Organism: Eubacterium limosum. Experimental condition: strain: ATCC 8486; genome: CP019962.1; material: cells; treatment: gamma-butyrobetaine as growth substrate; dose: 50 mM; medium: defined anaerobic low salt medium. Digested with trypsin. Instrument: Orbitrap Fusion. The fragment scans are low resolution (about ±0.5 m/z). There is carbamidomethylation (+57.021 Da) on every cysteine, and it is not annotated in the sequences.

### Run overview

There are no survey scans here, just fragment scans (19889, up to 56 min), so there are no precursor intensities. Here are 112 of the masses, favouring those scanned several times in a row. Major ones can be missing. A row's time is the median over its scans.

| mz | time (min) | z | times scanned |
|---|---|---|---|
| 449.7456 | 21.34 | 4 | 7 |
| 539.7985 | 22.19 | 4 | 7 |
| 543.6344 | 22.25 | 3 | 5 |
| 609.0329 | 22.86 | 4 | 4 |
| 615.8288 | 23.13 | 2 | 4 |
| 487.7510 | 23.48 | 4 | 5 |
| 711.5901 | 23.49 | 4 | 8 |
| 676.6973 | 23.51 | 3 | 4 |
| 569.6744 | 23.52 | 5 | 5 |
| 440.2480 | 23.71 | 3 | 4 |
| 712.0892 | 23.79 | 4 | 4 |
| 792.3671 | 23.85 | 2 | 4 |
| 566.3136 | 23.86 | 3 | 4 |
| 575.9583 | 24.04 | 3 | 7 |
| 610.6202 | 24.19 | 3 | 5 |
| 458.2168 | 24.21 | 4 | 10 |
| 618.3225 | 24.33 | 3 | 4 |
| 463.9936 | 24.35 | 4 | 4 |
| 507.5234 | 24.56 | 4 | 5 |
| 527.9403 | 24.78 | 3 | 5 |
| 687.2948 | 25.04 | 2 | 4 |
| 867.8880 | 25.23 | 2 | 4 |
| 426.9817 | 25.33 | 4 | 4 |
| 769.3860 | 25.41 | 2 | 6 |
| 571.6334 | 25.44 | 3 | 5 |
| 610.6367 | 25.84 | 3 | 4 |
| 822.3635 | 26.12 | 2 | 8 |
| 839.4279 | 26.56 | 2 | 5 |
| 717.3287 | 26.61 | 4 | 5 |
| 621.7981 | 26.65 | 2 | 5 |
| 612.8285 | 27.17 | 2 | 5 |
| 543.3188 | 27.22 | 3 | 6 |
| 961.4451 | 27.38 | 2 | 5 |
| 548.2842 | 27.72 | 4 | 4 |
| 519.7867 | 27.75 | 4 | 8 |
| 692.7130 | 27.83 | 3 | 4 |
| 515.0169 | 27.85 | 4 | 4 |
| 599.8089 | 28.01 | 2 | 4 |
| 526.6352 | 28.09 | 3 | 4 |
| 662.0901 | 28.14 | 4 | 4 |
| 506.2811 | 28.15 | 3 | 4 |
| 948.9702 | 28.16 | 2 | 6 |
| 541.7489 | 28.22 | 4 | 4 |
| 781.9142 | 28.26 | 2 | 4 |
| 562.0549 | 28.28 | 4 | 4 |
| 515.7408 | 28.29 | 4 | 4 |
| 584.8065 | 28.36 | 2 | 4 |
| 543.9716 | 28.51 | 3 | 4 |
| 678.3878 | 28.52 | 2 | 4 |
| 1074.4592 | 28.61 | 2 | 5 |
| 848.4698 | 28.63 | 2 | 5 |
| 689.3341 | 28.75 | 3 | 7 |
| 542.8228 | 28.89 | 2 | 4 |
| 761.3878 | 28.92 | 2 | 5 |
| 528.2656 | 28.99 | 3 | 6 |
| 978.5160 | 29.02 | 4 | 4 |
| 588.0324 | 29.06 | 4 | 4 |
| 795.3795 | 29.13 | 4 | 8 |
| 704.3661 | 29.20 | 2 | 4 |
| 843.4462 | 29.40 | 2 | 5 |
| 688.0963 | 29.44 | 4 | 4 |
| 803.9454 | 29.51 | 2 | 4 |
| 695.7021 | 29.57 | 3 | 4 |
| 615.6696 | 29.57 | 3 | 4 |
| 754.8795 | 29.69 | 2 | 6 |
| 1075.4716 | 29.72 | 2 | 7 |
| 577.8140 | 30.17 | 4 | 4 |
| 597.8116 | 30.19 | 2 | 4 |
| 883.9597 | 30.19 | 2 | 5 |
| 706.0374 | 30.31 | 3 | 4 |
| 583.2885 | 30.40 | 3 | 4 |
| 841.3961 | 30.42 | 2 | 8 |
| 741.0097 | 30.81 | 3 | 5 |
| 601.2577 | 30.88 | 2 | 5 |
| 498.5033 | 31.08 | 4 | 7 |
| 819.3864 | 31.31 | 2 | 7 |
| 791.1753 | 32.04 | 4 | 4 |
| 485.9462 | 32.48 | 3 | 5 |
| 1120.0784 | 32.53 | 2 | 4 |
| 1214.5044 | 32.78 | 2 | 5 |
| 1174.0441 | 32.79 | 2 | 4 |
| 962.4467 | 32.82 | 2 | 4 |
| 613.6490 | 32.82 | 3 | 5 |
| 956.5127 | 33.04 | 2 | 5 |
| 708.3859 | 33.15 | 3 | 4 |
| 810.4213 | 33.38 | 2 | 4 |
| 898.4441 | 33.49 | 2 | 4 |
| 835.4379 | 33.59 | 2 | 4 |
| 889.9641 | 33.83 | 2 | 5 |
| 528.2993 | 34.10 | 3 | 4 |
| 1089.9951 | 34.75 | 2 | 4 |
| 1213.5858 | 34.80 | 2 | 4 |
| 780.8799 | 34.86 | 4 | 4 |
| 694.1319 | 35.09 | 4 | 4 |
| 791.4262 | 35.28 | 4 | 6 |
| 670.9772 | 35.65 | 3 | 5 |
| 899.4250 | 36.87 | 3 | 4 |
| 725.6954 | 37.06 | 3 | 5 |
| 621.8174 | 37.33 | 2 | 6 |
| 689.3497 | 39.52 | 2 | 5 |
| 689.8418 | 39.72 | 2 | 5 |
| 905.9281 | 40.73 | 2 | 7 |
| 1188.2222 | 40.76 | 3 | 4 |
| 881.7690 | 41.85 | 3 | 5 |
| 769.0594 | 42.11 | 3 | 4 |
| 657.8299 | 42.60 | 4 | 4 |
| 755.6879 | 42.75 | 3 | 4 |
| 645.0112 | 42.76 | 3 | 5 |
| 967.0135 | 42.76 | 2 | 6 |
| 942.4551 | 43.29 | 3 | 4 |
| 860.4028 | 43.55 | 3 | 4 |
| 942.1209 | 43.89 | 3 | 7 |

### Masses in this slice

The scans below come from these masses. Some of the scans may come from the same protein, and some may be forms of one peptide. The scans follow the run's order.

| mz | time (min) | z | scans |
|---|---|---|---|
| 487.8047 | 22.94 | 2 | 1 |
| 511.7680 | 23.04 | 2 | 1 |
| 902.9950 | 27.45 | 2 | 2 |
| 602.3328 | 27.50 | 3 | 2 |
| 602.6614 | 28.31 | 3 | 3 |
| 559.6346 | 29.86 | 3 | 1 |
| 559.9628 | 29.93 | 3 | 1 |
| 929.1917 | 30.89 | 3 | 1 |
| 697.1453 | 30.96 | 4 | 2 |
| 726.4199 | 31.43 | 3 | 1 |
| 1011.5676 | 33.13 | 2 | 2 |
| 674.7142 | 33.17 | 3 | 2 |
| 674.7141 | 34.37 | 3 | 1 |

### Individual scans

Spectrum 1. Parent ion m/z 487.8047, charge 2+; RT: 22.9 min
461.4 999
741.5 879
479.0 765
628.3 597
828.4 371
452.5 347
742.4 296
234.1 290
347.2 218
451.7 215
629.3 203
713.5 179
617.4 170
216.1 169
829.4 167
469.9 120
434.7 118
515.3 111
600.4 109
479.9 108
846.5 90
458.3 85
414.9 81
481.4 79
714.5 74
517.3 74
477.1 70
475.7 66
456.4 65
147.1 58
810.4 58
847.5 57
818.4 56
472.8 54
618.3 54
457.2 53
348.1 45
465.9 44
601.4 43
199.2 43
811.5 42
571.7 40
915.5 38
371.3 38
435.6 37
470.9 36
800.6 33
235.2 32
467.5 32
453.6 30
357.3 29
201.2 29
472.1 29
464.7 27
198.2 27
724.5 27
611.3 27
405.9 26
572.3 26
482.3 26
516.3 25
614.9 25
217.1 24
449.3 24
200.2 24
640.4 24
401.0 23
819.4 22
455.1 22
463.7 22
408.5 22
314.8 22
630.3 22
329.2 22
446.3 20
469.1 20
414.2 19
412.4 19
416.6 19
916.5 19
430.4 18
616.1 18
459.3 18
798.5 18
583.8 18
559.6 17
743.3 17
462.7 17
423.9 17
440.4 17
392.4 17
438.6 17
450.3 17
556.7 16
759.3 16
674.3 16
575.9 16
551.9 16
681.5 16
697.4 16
Peptide candidates:
1. RSTIGILSK	near certain
Labelled peaks: 147.1 is y1 | 216.1 is a2 or y2-H2O | 234.1 is y2 | 329.2 is y3-H2O | 347.2 is y3 | 414.9 is b8^2 | 458.3 is b4 | 459.3 is b4+i | 479.0 is precursor-H2O^2 | 515.3 is b5 | 516.3 is b5+i | 517.3 is y5 | 600.4 is a6 | 611.3 is b6-NH3 | 628.3 is b6 | 629.3 is b6+i | 713.5 is y7-H2O or a7 | 741.5 is b7 | 742.4 is b7+i | 810.4 is b8-H2O | 818.4 is y8 | 819.4 is y8+i | 828.4 is b8 | 829.4 is b8+i

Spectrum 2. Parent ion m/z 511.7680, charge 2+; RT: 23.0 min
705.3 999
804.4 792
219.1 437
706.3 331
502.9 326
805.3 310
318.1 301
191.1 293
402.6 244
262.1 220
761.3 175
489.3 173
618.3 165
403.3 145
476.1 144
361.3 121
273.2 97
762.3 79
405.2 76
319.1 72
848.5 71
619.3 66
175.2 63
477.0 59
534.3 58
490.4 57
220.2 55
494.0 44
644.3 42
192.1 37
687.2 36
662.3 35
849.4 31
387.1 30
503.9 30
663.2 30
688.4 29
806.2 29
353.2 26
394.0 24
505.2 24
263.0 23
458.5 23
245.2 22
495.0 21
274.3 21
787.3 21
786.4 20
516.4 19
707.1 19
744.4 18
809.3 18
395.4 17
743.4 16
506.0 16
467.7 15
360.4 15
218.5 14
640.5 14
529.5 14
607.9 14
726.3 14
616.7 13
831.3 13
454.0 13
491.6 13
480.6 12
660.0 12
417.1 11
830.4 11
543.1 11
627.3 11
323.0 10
Peptide candidates:
1. AFVSEQVSR	near certain
Labelled peaks: 175.2 is y1 | 191.1 is a2 | 219.1 is b2 | 262.1 is y2 | 318.1 is b3 | 353.2 is y6^2 | 361.3 is y3 | 402.6 is y7^2 | 405.2 is b4 | 476.1 is y8^2 | 489.3 is y4 | 490.4 is y4+i | 502.9 is precursor-H2O^2 | 534.3 is b5 | 618.3 is y5 | 619.3 is y5+i | 644.3 is b6-H2O | 662.3 is b6 | 687.2 is y6-H2O | 705.3 is y6 | 706.3 is y6+i | 761.3 is b7 | 762.3 is b7+i | 787.3 is y7-NH3 | 804.4 is y7 | 805.3 is y7+i | 848.5 is b8 | 849.4 is b8+i

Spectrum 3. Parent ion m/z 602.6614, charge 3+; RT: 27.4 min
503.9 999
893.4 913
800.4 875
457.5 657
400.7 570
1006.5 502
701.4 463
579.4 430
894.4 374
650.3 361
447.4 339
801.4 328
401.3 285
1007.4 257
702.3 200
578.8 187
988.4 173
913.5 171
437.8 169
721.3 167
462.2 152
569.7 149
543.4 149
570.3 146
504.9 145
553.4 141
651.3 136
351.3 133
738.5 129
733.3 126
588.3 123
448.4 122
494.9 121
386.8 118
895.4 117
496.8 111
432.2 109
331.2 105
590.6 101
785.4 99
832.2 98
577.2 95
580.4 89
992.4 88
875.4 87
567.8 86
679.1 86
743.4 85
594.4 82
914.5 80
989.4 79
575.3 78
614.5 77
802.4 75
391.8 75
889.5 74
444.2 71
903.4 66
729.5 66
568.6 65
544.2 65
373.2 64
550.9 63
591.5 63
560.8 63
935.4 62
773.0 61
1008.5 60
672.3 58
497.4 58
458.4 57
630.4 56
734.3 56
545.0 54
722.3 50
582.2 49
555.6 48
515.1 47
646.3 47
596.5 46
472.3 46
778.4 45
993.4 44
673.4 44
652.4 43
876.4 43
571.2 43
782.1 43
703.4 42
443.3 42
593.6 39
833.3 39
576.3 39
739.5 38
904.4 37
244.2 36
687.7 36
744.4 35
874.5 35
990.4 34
Peptide candidates:
1. KTETQIVIN(deam)GAAFTSPK	near certain
Labelled peaks: 244.2 is y2 | 331.2 is y3 | 351.3 is b6^2 | 400.7 is b7^2 | 432.2 is y4 | 447.4 is y9^2 | 457.5 is b8^2 | 494.9 is y10-H2O^2 | 503.9 is y10^2 | 543.4 is b10^2 | 553.4 is y11^2 | 569.7 is b11-H2O^2 | 578.8 is b11^2 | 588.3 is b5 | 650.3 is y6 | 651.3 is y6+i | 679.1 is b13-H2O^2 | 701.4 is b6 | 702.3 is b6+i | 721.3 is y7 | 722.3 is y7+i | 738.5 is b14^2 | 778.4 is y8 | 800.4 is b7 | 801.4 is b7+i | 875.4 is y9-H2O | 893.4 is y9 | 894.4 is y9+i | 913.5 is b8 | 914.5 is b8+i | 1006.5 is y10 | 1007.4 is y10+i

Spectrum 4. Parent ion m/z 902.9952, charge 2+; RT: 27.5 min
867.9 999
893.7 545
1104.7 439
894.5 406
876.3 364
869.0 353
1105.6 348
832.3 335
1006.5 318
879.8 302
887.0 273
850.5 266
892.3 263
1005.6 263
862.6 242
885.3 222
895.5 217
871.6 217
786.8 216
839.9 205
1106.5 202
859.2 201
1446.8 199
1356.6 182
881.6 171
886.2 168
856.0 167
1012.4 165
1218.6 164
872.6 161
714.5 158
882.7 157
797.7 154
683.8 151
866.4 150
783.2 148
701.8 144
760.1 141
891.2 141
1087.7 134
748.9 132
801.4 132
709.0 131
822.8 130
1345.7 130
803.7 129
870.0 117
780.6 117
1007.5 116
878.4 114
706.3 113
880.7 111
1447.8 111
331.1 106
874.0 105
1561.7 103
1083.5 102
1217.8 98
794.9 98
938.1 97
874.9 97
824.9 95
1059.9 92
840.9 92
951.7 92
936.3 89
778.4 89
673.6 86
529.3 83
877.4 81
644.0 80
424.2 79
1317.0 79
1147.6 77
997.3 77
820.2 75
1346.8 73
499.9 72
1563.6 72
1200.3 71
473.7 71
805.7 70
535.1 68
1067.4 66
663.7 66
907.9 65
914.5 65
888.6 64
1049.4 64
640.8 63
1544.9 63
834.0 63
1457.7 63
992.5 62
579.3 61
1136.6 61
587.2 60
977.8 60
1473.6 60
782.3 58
Peptide candidates:
1. KTETQIVINGAAFTSPK	near certain
Labelled peaks: 331.1 is y3 or a3 | 579.3 is y5 | 673.6 is y13^2 | 778.4 is y8 | 782.3 is b7-H2O | 892.3 is y9 | 893.7 is precursor-H2O^2 | 1005.6 is y10 | 1067.4 is b10-NH3 | 1087.7 is y11-NH3 | 1104.7 is y11 | 1105.6 is y11+i | 1217.8 is y12 | 1345.7 is y13 | 1346.8 is y13+i | 1446.8 is y14 | 1447.8 is y14+i | 1457.7 is b14-NH3 | 1544.9 is b15-NH3 | 1561.7 is b15

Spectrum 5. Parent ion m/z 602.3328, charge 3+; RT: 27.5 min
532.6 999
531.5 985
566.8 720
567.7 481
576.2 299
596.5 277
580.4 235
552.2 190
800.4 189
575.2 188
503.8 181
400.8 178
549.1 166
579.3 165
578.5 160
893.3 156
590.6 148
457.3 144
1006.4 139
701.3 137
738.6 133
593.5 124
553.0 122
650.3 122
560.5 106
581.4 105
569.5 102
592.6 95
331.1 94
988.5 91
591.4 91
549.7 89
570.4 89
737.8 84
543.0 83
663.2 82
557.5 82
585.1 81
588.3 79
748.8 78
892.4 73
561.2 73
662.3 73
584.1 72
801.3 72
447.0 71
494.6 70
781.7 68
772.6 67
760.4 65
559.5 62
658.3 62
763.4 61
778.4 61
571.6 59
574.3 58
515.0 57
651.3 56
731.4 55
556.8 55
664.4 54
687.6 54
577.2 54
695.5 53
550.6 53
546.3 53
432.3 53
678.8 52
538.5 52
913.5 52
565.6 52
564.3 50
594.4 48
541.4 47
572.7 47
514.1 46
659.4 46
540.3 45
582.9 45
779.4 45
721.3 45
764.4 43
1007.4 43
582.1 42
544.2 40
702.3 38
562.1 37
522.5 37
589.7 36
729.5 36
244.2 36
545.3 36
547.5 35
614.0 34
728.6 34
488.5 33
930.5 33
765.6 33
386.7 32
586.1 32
Same neutral mass as scan 4, in a different charge state and at about the same time. The peaks in common include scan 4's y5, y8 and y9.
Peptide candidates:
1. KTETQIVINGAAFTSPK	near certain
Labelled peaks: 244.2 is y2 | 331.1 is y3 | 400.8 is b7^2 | 457.3 is b8^2 | 503.8 is y10^2 | 543.0 is b10^2 | 569.5 is b11-H2O^2 | 578.5 is b11^2 | 579.3 is y5 | 588.3 is b5 | 596.5 is precursor-H2O^3 | 650.3 is y6 | 651.3 is y6+i | 701.3 is b6 | 702.3 is b6+i | 721.3 is y7 | 737.8 is b14^2 | 778.4 is y8 | 800.4 is b7 | 801.3 is b7+i | 892.4 is y9 | 913.5 is b8

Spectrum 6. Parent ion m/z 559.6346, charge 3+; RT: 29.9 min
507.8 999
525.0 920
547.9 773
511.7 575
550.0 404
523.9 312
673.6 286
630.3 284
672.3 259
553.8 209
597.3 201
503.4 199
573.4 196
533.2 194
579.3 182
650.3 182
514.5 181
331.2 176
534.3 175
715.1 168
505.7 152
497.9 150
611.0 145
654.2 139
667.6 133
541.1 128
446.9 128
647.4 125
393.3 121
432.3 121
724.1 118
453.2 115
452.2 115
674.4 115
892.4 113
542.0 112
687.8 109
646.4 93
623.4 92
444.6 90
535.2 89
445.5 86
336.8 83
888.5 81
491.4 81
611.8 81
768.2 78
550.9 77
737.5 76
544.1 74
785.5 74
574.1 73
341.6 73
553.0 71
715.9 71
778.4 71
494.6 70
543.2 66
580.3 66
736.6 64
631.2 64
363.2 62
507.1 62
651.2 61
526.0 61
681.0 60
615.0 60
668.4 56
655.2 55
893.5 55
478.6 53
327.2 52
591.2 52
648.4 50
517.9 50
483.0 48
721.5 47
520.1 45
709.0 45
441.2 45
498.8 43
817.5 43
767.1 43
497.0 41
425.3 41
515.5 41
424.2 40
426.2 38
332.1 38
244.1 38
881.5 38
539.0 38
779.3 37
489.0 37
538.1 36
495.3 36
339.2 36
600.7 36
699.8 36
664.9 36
Compared with scan 4, the neutral mass is about 128.09 Da lighter. Recurring here: that scan's y5, y8 and y9.
Peptide candidates:
1. TETQIVINGAAFTSPK	near certain
Labelled peaks: 244.1 is y2 | 331.2 is y3 | 432.3 is y4 | 446.9 is y9^2 | 503.4 is y10^2 | 514.5 is b10^2 | 550.0 is b11^2 | 553.8 is precursor-H2O^3 | 573.4 is b5 | 579.3 is y5 | 580.3 is y5+i | 623.4 is b12^2 | 650.3 is y6 | 651.2 is y6+i | 672.3 is b6 | 673.6 is y13^2 or b13^2 | 724.1 is y14^2 | 778.4 is y8 | 779.3 is y8+i | 785.5 is b7 | 892.4 is y9 | 893.5 is y9+i

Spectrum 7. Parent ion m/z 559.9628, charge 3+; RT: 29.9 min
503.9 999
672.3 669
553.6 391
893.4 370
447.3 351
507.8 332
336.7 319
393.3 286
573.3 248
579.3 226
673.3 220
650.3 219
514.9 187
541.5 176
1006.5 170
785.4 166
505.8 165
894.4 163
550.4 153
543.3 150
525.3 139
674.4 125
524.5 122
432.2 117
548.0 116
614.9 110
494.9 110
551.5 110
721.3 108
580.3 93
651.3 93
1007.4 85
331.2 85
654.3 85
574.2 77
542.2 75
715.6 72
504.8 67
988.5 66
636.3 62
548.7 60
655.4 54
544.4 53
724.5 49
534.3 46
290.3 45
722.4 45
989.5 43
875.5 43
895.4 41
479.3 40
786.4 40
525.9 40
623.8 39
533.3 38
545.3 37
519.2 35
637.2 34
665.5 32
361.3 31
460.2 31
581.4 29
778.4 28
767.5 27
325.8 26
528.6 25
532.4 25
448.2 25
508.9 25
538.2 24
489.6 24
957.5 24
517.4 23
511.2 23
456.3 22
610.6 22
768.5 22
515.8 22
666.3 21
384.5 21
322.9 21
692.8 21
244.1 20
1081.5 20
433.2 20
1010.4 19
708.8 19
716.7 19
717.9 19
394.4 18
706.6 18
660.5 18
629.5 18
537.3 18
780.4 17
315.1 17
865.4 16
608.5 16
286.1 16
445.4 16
Against scan 6, this peptide measures about 0.98 Da heavier. Shared peaks include scan 6's y2, y3, y4, y5, y6, y8, y9^2 and y14^2.
Peptide candidates:
1. TETQIVIN(deam)GAAFTSPK	near certain
Labelled peaks: 244.1 is y2 | 331.2 is y3 | 336.7 is b6^2 | 393.3 is b7^2 | 432.2 is y4 | 433.2 is y4+i | 447.3 is y9^2 | 460.2 is b4 | 494.9 is y10-H2O^2 | 503.9 is y10^2 | 505.8 is b10-H2O^2 | 514.9 is b10^2 | 541.5 is b11-H2O^2 | 550.4 is b11^2 | 553.6 is y11^2 | 573.3 is b5 | 574.2 is b5+i | 579.3 is y5 | 580.3 is y5+i | 614.9 is b12-H2O^2 | 623.8 is b12^2 | 650.3 is y6 | 651.3 is y6+i | 654.3 is b6-H2O | 672.3 is b6 | 673.3 is b6+i | 721.3 is y7 | 722.4 is y7+i | 724.5 is y14^2 | 778.4 is y8 | 785.4 is b7 | 786.4 is b7+i | 893.4 is y9 | 894.4 is y9+i | 957.5 is b9 | 1006.5 is y10 | 1007.4 is y10+i

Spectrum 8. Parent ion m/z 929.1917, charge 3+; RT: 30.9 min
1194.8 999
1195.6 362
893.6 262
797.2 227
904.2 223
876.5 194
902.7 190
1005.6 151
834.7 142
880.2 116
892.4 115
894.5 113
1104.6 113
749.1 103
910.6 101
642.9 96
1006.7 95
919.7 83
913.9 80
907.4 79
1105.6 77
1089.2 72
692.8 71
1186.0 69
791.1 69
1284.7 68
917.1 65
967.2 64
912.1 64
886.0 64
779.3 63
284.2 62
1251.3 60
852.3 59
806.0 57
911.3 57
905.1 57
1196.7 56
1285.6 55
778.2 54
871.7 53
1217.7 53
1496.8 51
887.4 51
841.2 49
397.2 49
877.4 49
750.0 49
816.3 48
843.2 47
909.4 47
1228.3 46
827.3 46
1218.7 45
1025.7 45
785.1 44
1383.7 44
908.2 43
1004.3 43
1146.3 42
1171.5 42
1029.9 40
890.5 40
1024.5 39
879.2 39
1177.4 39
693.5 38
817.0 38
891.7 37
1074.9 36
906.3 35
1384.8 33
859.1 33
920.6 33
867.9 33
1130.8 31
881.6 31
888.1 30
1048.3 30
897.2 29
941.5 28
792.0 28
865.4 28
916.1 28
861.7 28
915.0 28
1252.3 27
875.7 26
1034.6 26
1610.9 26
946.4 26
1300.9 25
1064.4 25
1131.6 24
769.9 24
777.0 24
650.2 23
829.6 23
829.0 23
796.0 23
Peptide candidates:
1. ALVIPGSVDKKTETQIVINGAAFTSPK with an M+1 precursor	near certain
Labelled peaks: 284.2 is b3 | 397.2 is b4 | 797.2 is y23^3 | 834.7 is y24^3 | 880.2 is b26^3 | 890.5 is b17^2 | 892.4 is y9 | 967.2 is y18^2 | 1005.6 is y10 | 1006.7 is y10+i | 1104.6 is y11 | 1105.6 is y11+i | 1146.3 is y22^2 | 1194.8 is y23^2 | 1217.7 is y12 | 1218.7 is y12+i | 1251.3 is y24^2 | 1300.9 is y25^2

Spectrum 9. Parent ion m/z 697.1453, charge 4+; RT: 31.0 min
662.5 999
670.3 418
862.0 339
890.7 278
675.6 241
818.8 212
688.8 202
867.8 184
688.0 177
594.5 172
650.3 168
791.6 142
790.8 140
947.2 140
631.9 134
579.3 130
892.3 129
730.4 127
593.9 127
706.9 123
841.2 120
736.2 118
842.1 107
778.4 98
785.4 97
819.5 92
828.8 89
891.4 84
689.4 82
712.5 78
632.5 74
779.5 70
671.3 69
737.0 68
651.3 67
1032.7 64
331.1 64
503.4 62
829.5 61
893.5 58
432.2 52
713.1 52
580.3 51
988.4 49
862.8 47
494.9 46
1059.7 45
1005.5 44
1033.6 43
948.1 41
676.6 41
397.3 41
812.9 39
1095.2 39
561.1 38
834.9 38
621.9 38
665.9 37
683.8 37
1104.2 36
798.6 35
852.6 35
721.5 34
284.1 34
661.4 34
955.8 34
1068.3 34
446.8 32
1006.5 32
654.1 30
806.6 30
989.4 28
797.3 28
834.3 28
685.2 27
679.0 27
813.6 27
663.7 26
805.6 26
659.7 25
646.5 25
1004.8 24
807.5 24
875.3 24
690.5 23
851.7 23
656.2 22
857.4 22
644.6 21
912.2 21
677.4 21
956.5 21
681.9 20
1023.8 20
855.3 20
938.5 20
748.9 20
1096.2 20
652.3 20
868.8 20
Peptide candidates:
1. ALVIPGSVDKKTETQIVINGAAFTSPK with an M+1 precursor	near certain
Labelled peaks: 284.1 is b3 | 331.1 is y3 | 397.3 is b4 | 432.2 is y4 | 579.3 is y5 | 580.3 is y5+i | 631.9 is b18^3 | 650.3 is y6 | 651.3 is y6+i | 670.3 is b13^2 | 688.8 is b20^3 | 721.5 is y7 | 736.2 is b22^3 | 778.4 is y8 | 785.4 is b23^3 | 818.8 is b24^3 | 841.2 is b16^2 | 852.6 is b9 | 867.8 is y25^3 | 890.7 is b17^2 | 892.3 is y9 | 893.5 is y9+i | 947.2 is b18^2 | 1005.5 is y10 | 1006.5 is y10+i

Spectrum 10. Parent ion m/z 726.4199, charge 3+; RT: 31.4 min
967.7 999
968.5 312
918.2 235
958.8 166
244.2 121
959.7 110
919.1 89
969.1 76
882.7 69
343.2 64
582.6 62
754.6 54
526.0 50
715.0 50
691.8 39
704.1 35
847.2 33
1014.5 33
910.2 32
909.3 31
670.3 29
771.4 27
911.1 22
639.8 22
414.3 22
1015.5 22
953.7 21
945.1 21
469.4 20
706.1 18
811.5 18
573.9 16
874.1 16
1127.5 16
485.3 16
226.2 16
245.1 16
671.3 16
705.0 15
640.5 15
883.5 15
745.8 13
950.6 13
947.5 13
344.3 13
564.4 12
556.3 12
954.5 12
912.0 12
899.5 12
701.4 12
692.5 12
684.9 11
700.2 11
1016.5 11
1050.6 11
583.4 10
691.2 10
Peptide candidates:
1. RLLNQAQLLLDQTNAAAVPK	near certain
Labelled peaks: 244.2 is y2 | 343.2 is y3 | 414.3 is y4 | 526.0 is b9^2 | 582.6 is b10^2 | 639.8 is b11^2 | 670.3 is y7 | 671.3 is y7+i | 704.1 is b12^2 | 754.6 is b13^2 | 771.4 is y8 | 847.2 is b15^2 | 882.7 is b16^2 | 918.2 is b17^2 | 958.8 is b18-H2O^2 | 967.7 is b18^2 | 1014.5 is y10 | 1015.5 is y10+i

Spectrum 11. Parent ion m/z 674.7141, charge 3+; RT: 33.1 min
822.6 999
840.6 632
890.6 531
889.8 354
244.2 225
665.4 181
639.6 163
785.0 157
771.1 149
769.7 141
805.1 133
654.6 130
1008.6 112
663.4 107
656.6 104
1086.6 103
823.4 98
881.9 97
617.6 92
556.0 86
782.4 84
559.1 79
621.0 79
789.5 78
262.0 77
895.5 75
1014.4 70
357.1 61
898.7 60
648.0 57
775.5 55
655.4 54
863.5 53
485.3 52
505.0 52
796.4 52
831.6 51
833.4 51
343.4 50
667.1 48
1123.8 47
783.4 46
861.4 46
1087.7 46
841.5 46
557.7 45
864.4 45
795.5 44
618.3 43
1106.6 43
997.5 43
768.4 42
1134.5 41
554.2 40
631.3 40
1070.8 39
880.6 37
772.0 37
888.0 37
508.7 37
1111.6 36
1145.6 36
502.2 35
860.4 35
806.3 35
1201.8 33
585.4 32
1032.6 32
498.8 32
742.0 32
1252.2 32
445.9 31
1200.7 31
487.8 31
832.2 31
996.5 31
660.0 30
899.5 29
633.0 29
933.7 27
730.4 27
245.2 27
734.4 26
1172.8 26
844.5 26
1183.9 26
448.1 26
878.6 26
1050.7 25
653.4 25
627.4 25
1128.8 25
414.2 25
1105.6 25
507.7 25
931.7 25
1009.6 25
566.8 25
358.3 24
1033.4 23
Relative to scan 10, this peptide measures about 155.12 Da lighter. The peaks in common include that scan's y2, y4, y8 and y10. Moved by the same mass, divided by the ion's charge: that scan's b15^2 to 769.7 (b14^2 here), b16^2 to 805.1 (b15^2 here), b17^2 to 840.6 (b16^2 here), b18^2 to 889.8 (b17^2 here).
Peptide candidates:
1. LLNQAQ(deam)LLLDQTNAAAVPK	likely
2. LLNQ(deam)AQLLLDQTNAAAVPK	long shot
The fragments leave the site open.
Labelled peaks (top candidate): 244.2 is y2 | 414.2 is y4 | 485.3 is y5 | 617.6 is b11-H2O^2 | 769.7 is b14^2 | 771.1 is y8 | 772.0 is y8+i | 782.4 is b7 | 783.4 is b7+i | 805.1 is b15^2 | 840.6 is b16^2 | 889.8 is b17^2 | 895.5 is b8 | 1008.6 is b9 | 1009.6 is b9+i | 1014.4 is y10

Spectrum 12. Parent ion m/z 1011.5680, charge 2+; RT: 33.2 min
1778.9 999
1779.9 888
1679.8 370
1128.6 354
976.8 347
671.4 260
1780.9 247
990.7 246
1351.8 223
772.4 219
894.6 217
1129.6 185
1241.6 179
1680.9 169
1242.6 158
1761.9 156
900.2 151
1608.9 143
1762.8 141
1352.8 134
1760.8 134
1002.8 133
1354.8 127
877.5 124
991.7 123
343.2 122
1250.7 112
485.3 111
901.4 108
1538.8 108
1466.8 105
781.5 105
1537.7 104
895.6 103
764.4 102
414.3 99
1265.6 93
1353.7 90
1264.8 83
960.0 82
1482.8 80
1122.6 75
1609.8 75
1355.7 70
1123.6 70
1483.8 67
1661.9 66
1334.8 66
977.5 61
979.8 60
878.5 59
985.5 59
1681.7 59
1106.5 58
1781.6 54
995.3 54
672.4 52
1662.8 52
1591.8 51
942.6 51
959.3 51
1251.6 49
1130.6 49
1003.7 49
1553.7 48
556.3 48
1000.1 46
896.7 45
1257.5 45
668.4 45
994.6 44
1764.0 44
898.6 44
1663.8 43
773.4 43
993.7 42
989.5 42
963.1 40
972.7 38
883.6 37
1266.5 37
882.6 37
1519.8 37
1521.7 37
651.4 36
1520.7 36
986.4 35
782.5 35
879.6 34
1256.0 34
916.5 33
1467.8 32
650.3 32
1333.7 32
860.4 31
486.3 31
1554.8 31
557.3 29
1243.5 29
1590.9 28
Peptide candidates:
1. LLNQAQLLLDQTN(deam)AAAVPK	near certain
Labelled peaks: 343.2 is y3 | 414.3 is y4 | 485.3 is y5 | 486.3 is y5+i | 556.3 is y6 | 650.3 is b6-H2O | 651.4 is b6-NH3 | 668.4 is b6 | 671.4 is y7 | 672.4 is y7+i | 764.4 is b7-NH3 | 772.4 is y8 | 773.4 is y8+i | 781.5 is b7 | 782.5 is b7+i | 877.5 is b8-NH3 | 878.5 is b8-NH3+i | 894.6 is b8 | 895.6 is b8+i | 898.6 is y17^2 | 1002.8 is precursor-H2O^2 | 1122.6 is b10 | 1128.6 is y11 | 1129.6 is y11+i | 1241.6 is y12 | 1242.6 is y12+i | 1250.7 is b11 | 1251.6 is b11+i | 1333.7 is b12-H2O | 1334.8 is b12-NH3 | 1351.8 is b12 | 1352.8 is b12+i | 1354.8 is y13 | 1355.7 is y13+i | 1466.8 is b13 | 1467.8 is b13+i | 1482.8 is y14 | 1483.8 is y14+i | 1519.8 is b14-H2O | 1537.7 is b14 | 1538.8 is b14+i | 1590.9 is b15-H2O | 1591.8 is b15-NH3 | 1608.9 is b15 | 1609.8 is b15+i | 1661.9 is b16-H2O | 1679.8 is b16 | 1680.9 is b16+i | 1778.9 is b17 | 1779.9 is b17+i

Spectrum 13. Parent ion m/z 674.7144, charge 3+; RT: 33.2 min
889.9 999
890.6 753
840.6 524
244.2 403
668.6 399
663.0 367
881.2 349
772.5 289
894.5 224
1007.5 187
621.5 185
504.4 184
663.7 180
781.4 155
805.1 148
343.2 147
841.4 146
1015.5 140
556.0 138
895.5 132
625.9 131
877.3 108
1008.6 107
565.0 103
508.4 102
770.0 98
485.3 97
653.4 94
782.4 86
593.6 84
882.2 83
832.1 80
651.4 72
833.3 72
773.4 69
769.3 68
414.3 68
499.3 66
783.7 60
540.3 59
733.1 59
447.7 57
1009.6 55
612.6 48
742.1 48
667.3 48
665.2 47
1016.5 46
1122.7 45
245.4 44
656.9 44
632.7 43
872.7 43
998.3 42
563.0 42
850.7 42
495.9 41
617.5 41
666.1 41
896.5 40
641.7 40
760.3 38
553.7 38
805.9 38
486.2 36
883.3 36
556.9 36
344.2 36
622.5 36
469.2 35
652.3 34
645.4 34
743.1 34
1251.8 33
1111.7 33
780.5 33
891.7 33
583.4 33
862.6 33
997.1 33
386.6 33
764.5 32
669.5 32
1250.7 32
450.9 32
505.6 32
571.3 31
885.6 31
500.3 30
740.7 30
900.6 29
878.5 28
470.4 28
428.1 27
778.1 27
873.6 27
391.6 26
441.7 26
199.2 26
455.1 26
The same neutral mass as scan 12, at another charge and at about the same time. The peaks in common include scan 12's b7, b8, b10, b11, y3, y4, y5 and y8.
Peptide candidates:
1. LLNQAQLLLDQTN(deam)AAAVPK	very likely
Labelled peaks: 244.2 is y2 | 343.2 is y3 | 414.3 is y4 | 469.2 is b4 | 485.3 is y5 | 486.2 is y5+i | 504.4 is b9^2 | 508.4 is y10^2 | 540.3 is b5 | 556.0 is y11-H2O^2 | 565.0 is y11^2 | 621.5 is y12^2 | 625.9 is b11^2 | 653.4 is y7-H2O | 668.6 is precursor-H2O^3 | 772.5 is y8 | 773.4 is y8+i | 781.4 is b7 | 782.4 is b7+i | 805.1 is b15^2 | 840.6 is b16^2 | 881.2 is b17-H2O^2 | 889.9 is b17^2 | 894.5 is b8 | 895.5 is b8+i | 900.6 is y9 | 1007.5 is b9 | 1008.6 is b9+i | 1015.5 is y10 | 1016.5 is y10+i | 1122.7 is b10 | 1250.7 is b11

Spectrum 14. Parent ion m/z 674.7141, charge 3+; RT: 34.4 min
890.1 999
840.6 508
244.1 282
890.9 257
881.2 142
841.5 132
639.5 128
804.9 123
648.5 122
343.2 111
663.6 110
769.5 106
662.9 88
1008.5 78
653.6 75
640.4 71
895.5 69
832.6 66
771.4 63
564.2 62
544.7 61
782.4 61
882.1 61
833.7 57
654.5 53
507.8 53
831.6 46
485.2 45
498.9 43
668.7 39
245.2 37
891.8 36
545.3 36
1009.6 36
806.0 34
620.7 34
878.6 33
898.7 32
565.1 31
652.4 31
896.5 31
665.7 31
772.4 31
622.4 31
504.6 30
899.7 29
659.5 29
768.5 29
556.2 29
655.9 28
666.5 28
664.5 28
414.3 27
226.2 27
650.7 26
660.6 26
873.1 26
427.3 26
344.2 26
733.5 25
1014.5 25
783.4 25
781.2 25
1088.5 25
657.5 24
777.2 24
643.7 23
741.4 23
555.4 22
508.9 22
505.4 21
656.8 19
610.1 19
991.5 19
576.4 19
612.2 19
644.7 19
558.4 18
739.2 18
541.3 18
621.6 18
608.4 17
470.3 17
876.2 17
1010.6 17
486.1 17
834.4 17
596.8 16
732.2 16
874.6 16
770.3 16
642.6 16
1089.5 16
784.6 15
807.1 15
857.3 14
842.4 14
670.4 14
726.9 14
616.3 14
Same precursor as scan 13. A modification may sit on another residue here, which would move the fragments between the two sites. Shared peaks include scan 13's b15^2, b16^2, b17^2, y2, y3 and y5.
Peptide candidates:
1. LLNQ(deam)AQLLLDQTNAAAVPK	likely
2. LLN(deam)QAQLLLDQTNAAAVPK	long shot
The fragments leave the site open.
Labelled peaks (top candidate): 244.1 is y2 | 343.2 is y3 | 485.2 is y5 | 486.1 is y5+i | 507.8 is y10^2 | 741.4 is y14^2 | 769.5 is b14^2 | 771.4 is y8 | 772.4 is y8+i | 782.4 is b7 | 783.4 is b7+i | 804.9 is b15^2 | 840.6 is b16^2 | 881.2 is b17-H2O^2 | 890.1 is b17^2 | 895.5 is b8 | 896.5 is b8+i | 1008.5 is b9 | 1009.6 is b9+i | 1014.5 is y10

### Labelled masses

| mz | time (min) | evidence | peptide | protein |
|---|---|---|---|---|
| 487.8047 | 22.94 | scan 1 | RSTIGILSK | Vitamin B12 dependent methionine synthase, activation domain (A0AAC9QUI6) |
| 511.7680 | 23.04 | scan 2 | AFVSEQVSR | Vitamin B12 dependent methionine synthase, activation domain (A0AAC9QUI6) |
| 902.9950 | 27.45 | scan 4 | KTETQIVINGAAFTSPK | Vitamin B12 dependent methionine synthase, activation domain (A0AAC9QUI6) |
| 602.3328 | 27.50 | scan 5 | KTETQIVINGAAFTSPK | Vitamin B12 dependent methionine synthase, activation domain (A0AAC9QUI6) |
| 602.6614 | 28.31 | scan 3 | KTETQIVIN(deam)GAAFTSPK | Vitamin B12 dependent methionine synthase, activation domain (A0AAC9QUI6) |
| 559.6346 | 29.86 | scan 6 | TETQIVINGAAFTSPK | Vitamin B12 dependent methionine synthase, activation domain (A0AAC9QUI6) |
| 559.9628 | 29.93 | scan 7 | TETQIVIN(deam)GAAFTSPK | Vitamin B12 dependent methionine synthase, activation domain (A0AAC9QUI6) |
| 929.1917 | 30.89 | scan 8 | ALVIPGSVDKKTETQIVINGAAFTSPK with an M+1 precursor | Vitamin B12 dependent methionine synthase, activation domain (A0AAC9QUI6) |
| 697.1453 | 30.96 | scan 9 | ALVIPGSVDKKTETQIVINGAAFTSPK with an M+1 precursor | Vitamin B12 dependent methionine synthase, activation domain (A0AAC9QUI6) |
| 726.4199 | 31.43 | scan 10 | RLLNQAQLLLDQTNAAAVPK | Vitamin B12 dependent methionine synthase, activation domain (A0AAC9QUI6) |
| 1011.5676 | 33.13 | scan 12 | LLNQAQLLLDQTN(deam)AAAVPK | Vitamin B12 dependent methionine synthase, activation domain (A0AAC9QUI6) |
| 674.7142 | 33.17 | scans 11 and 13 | LLNQAQLLLDQTN(deam)AAAVPK | Vitamin B12 dependent methionine synthase, activation domain (A0AAC9QUI6) |
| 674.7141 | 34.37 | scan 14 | LLNQ(deam)AQLLLDQTNAAAVPK (site uncertain) | Vitamin B12 dependent methionine synthase, activation domain (A0AAC9QUI6) |

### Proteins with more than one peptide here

- Scans 1, 2, 3, 4, 5, 6, 7, 8, 9, 10, 11, 12, 13 and 14: 7 peptides of Vitamin B12 dependent methionine synthase, activation domain (B2M23_10420, A0AAC9QUI6). These scans cover residues 29-75, 126-134 and 185-193 of its 195 residues.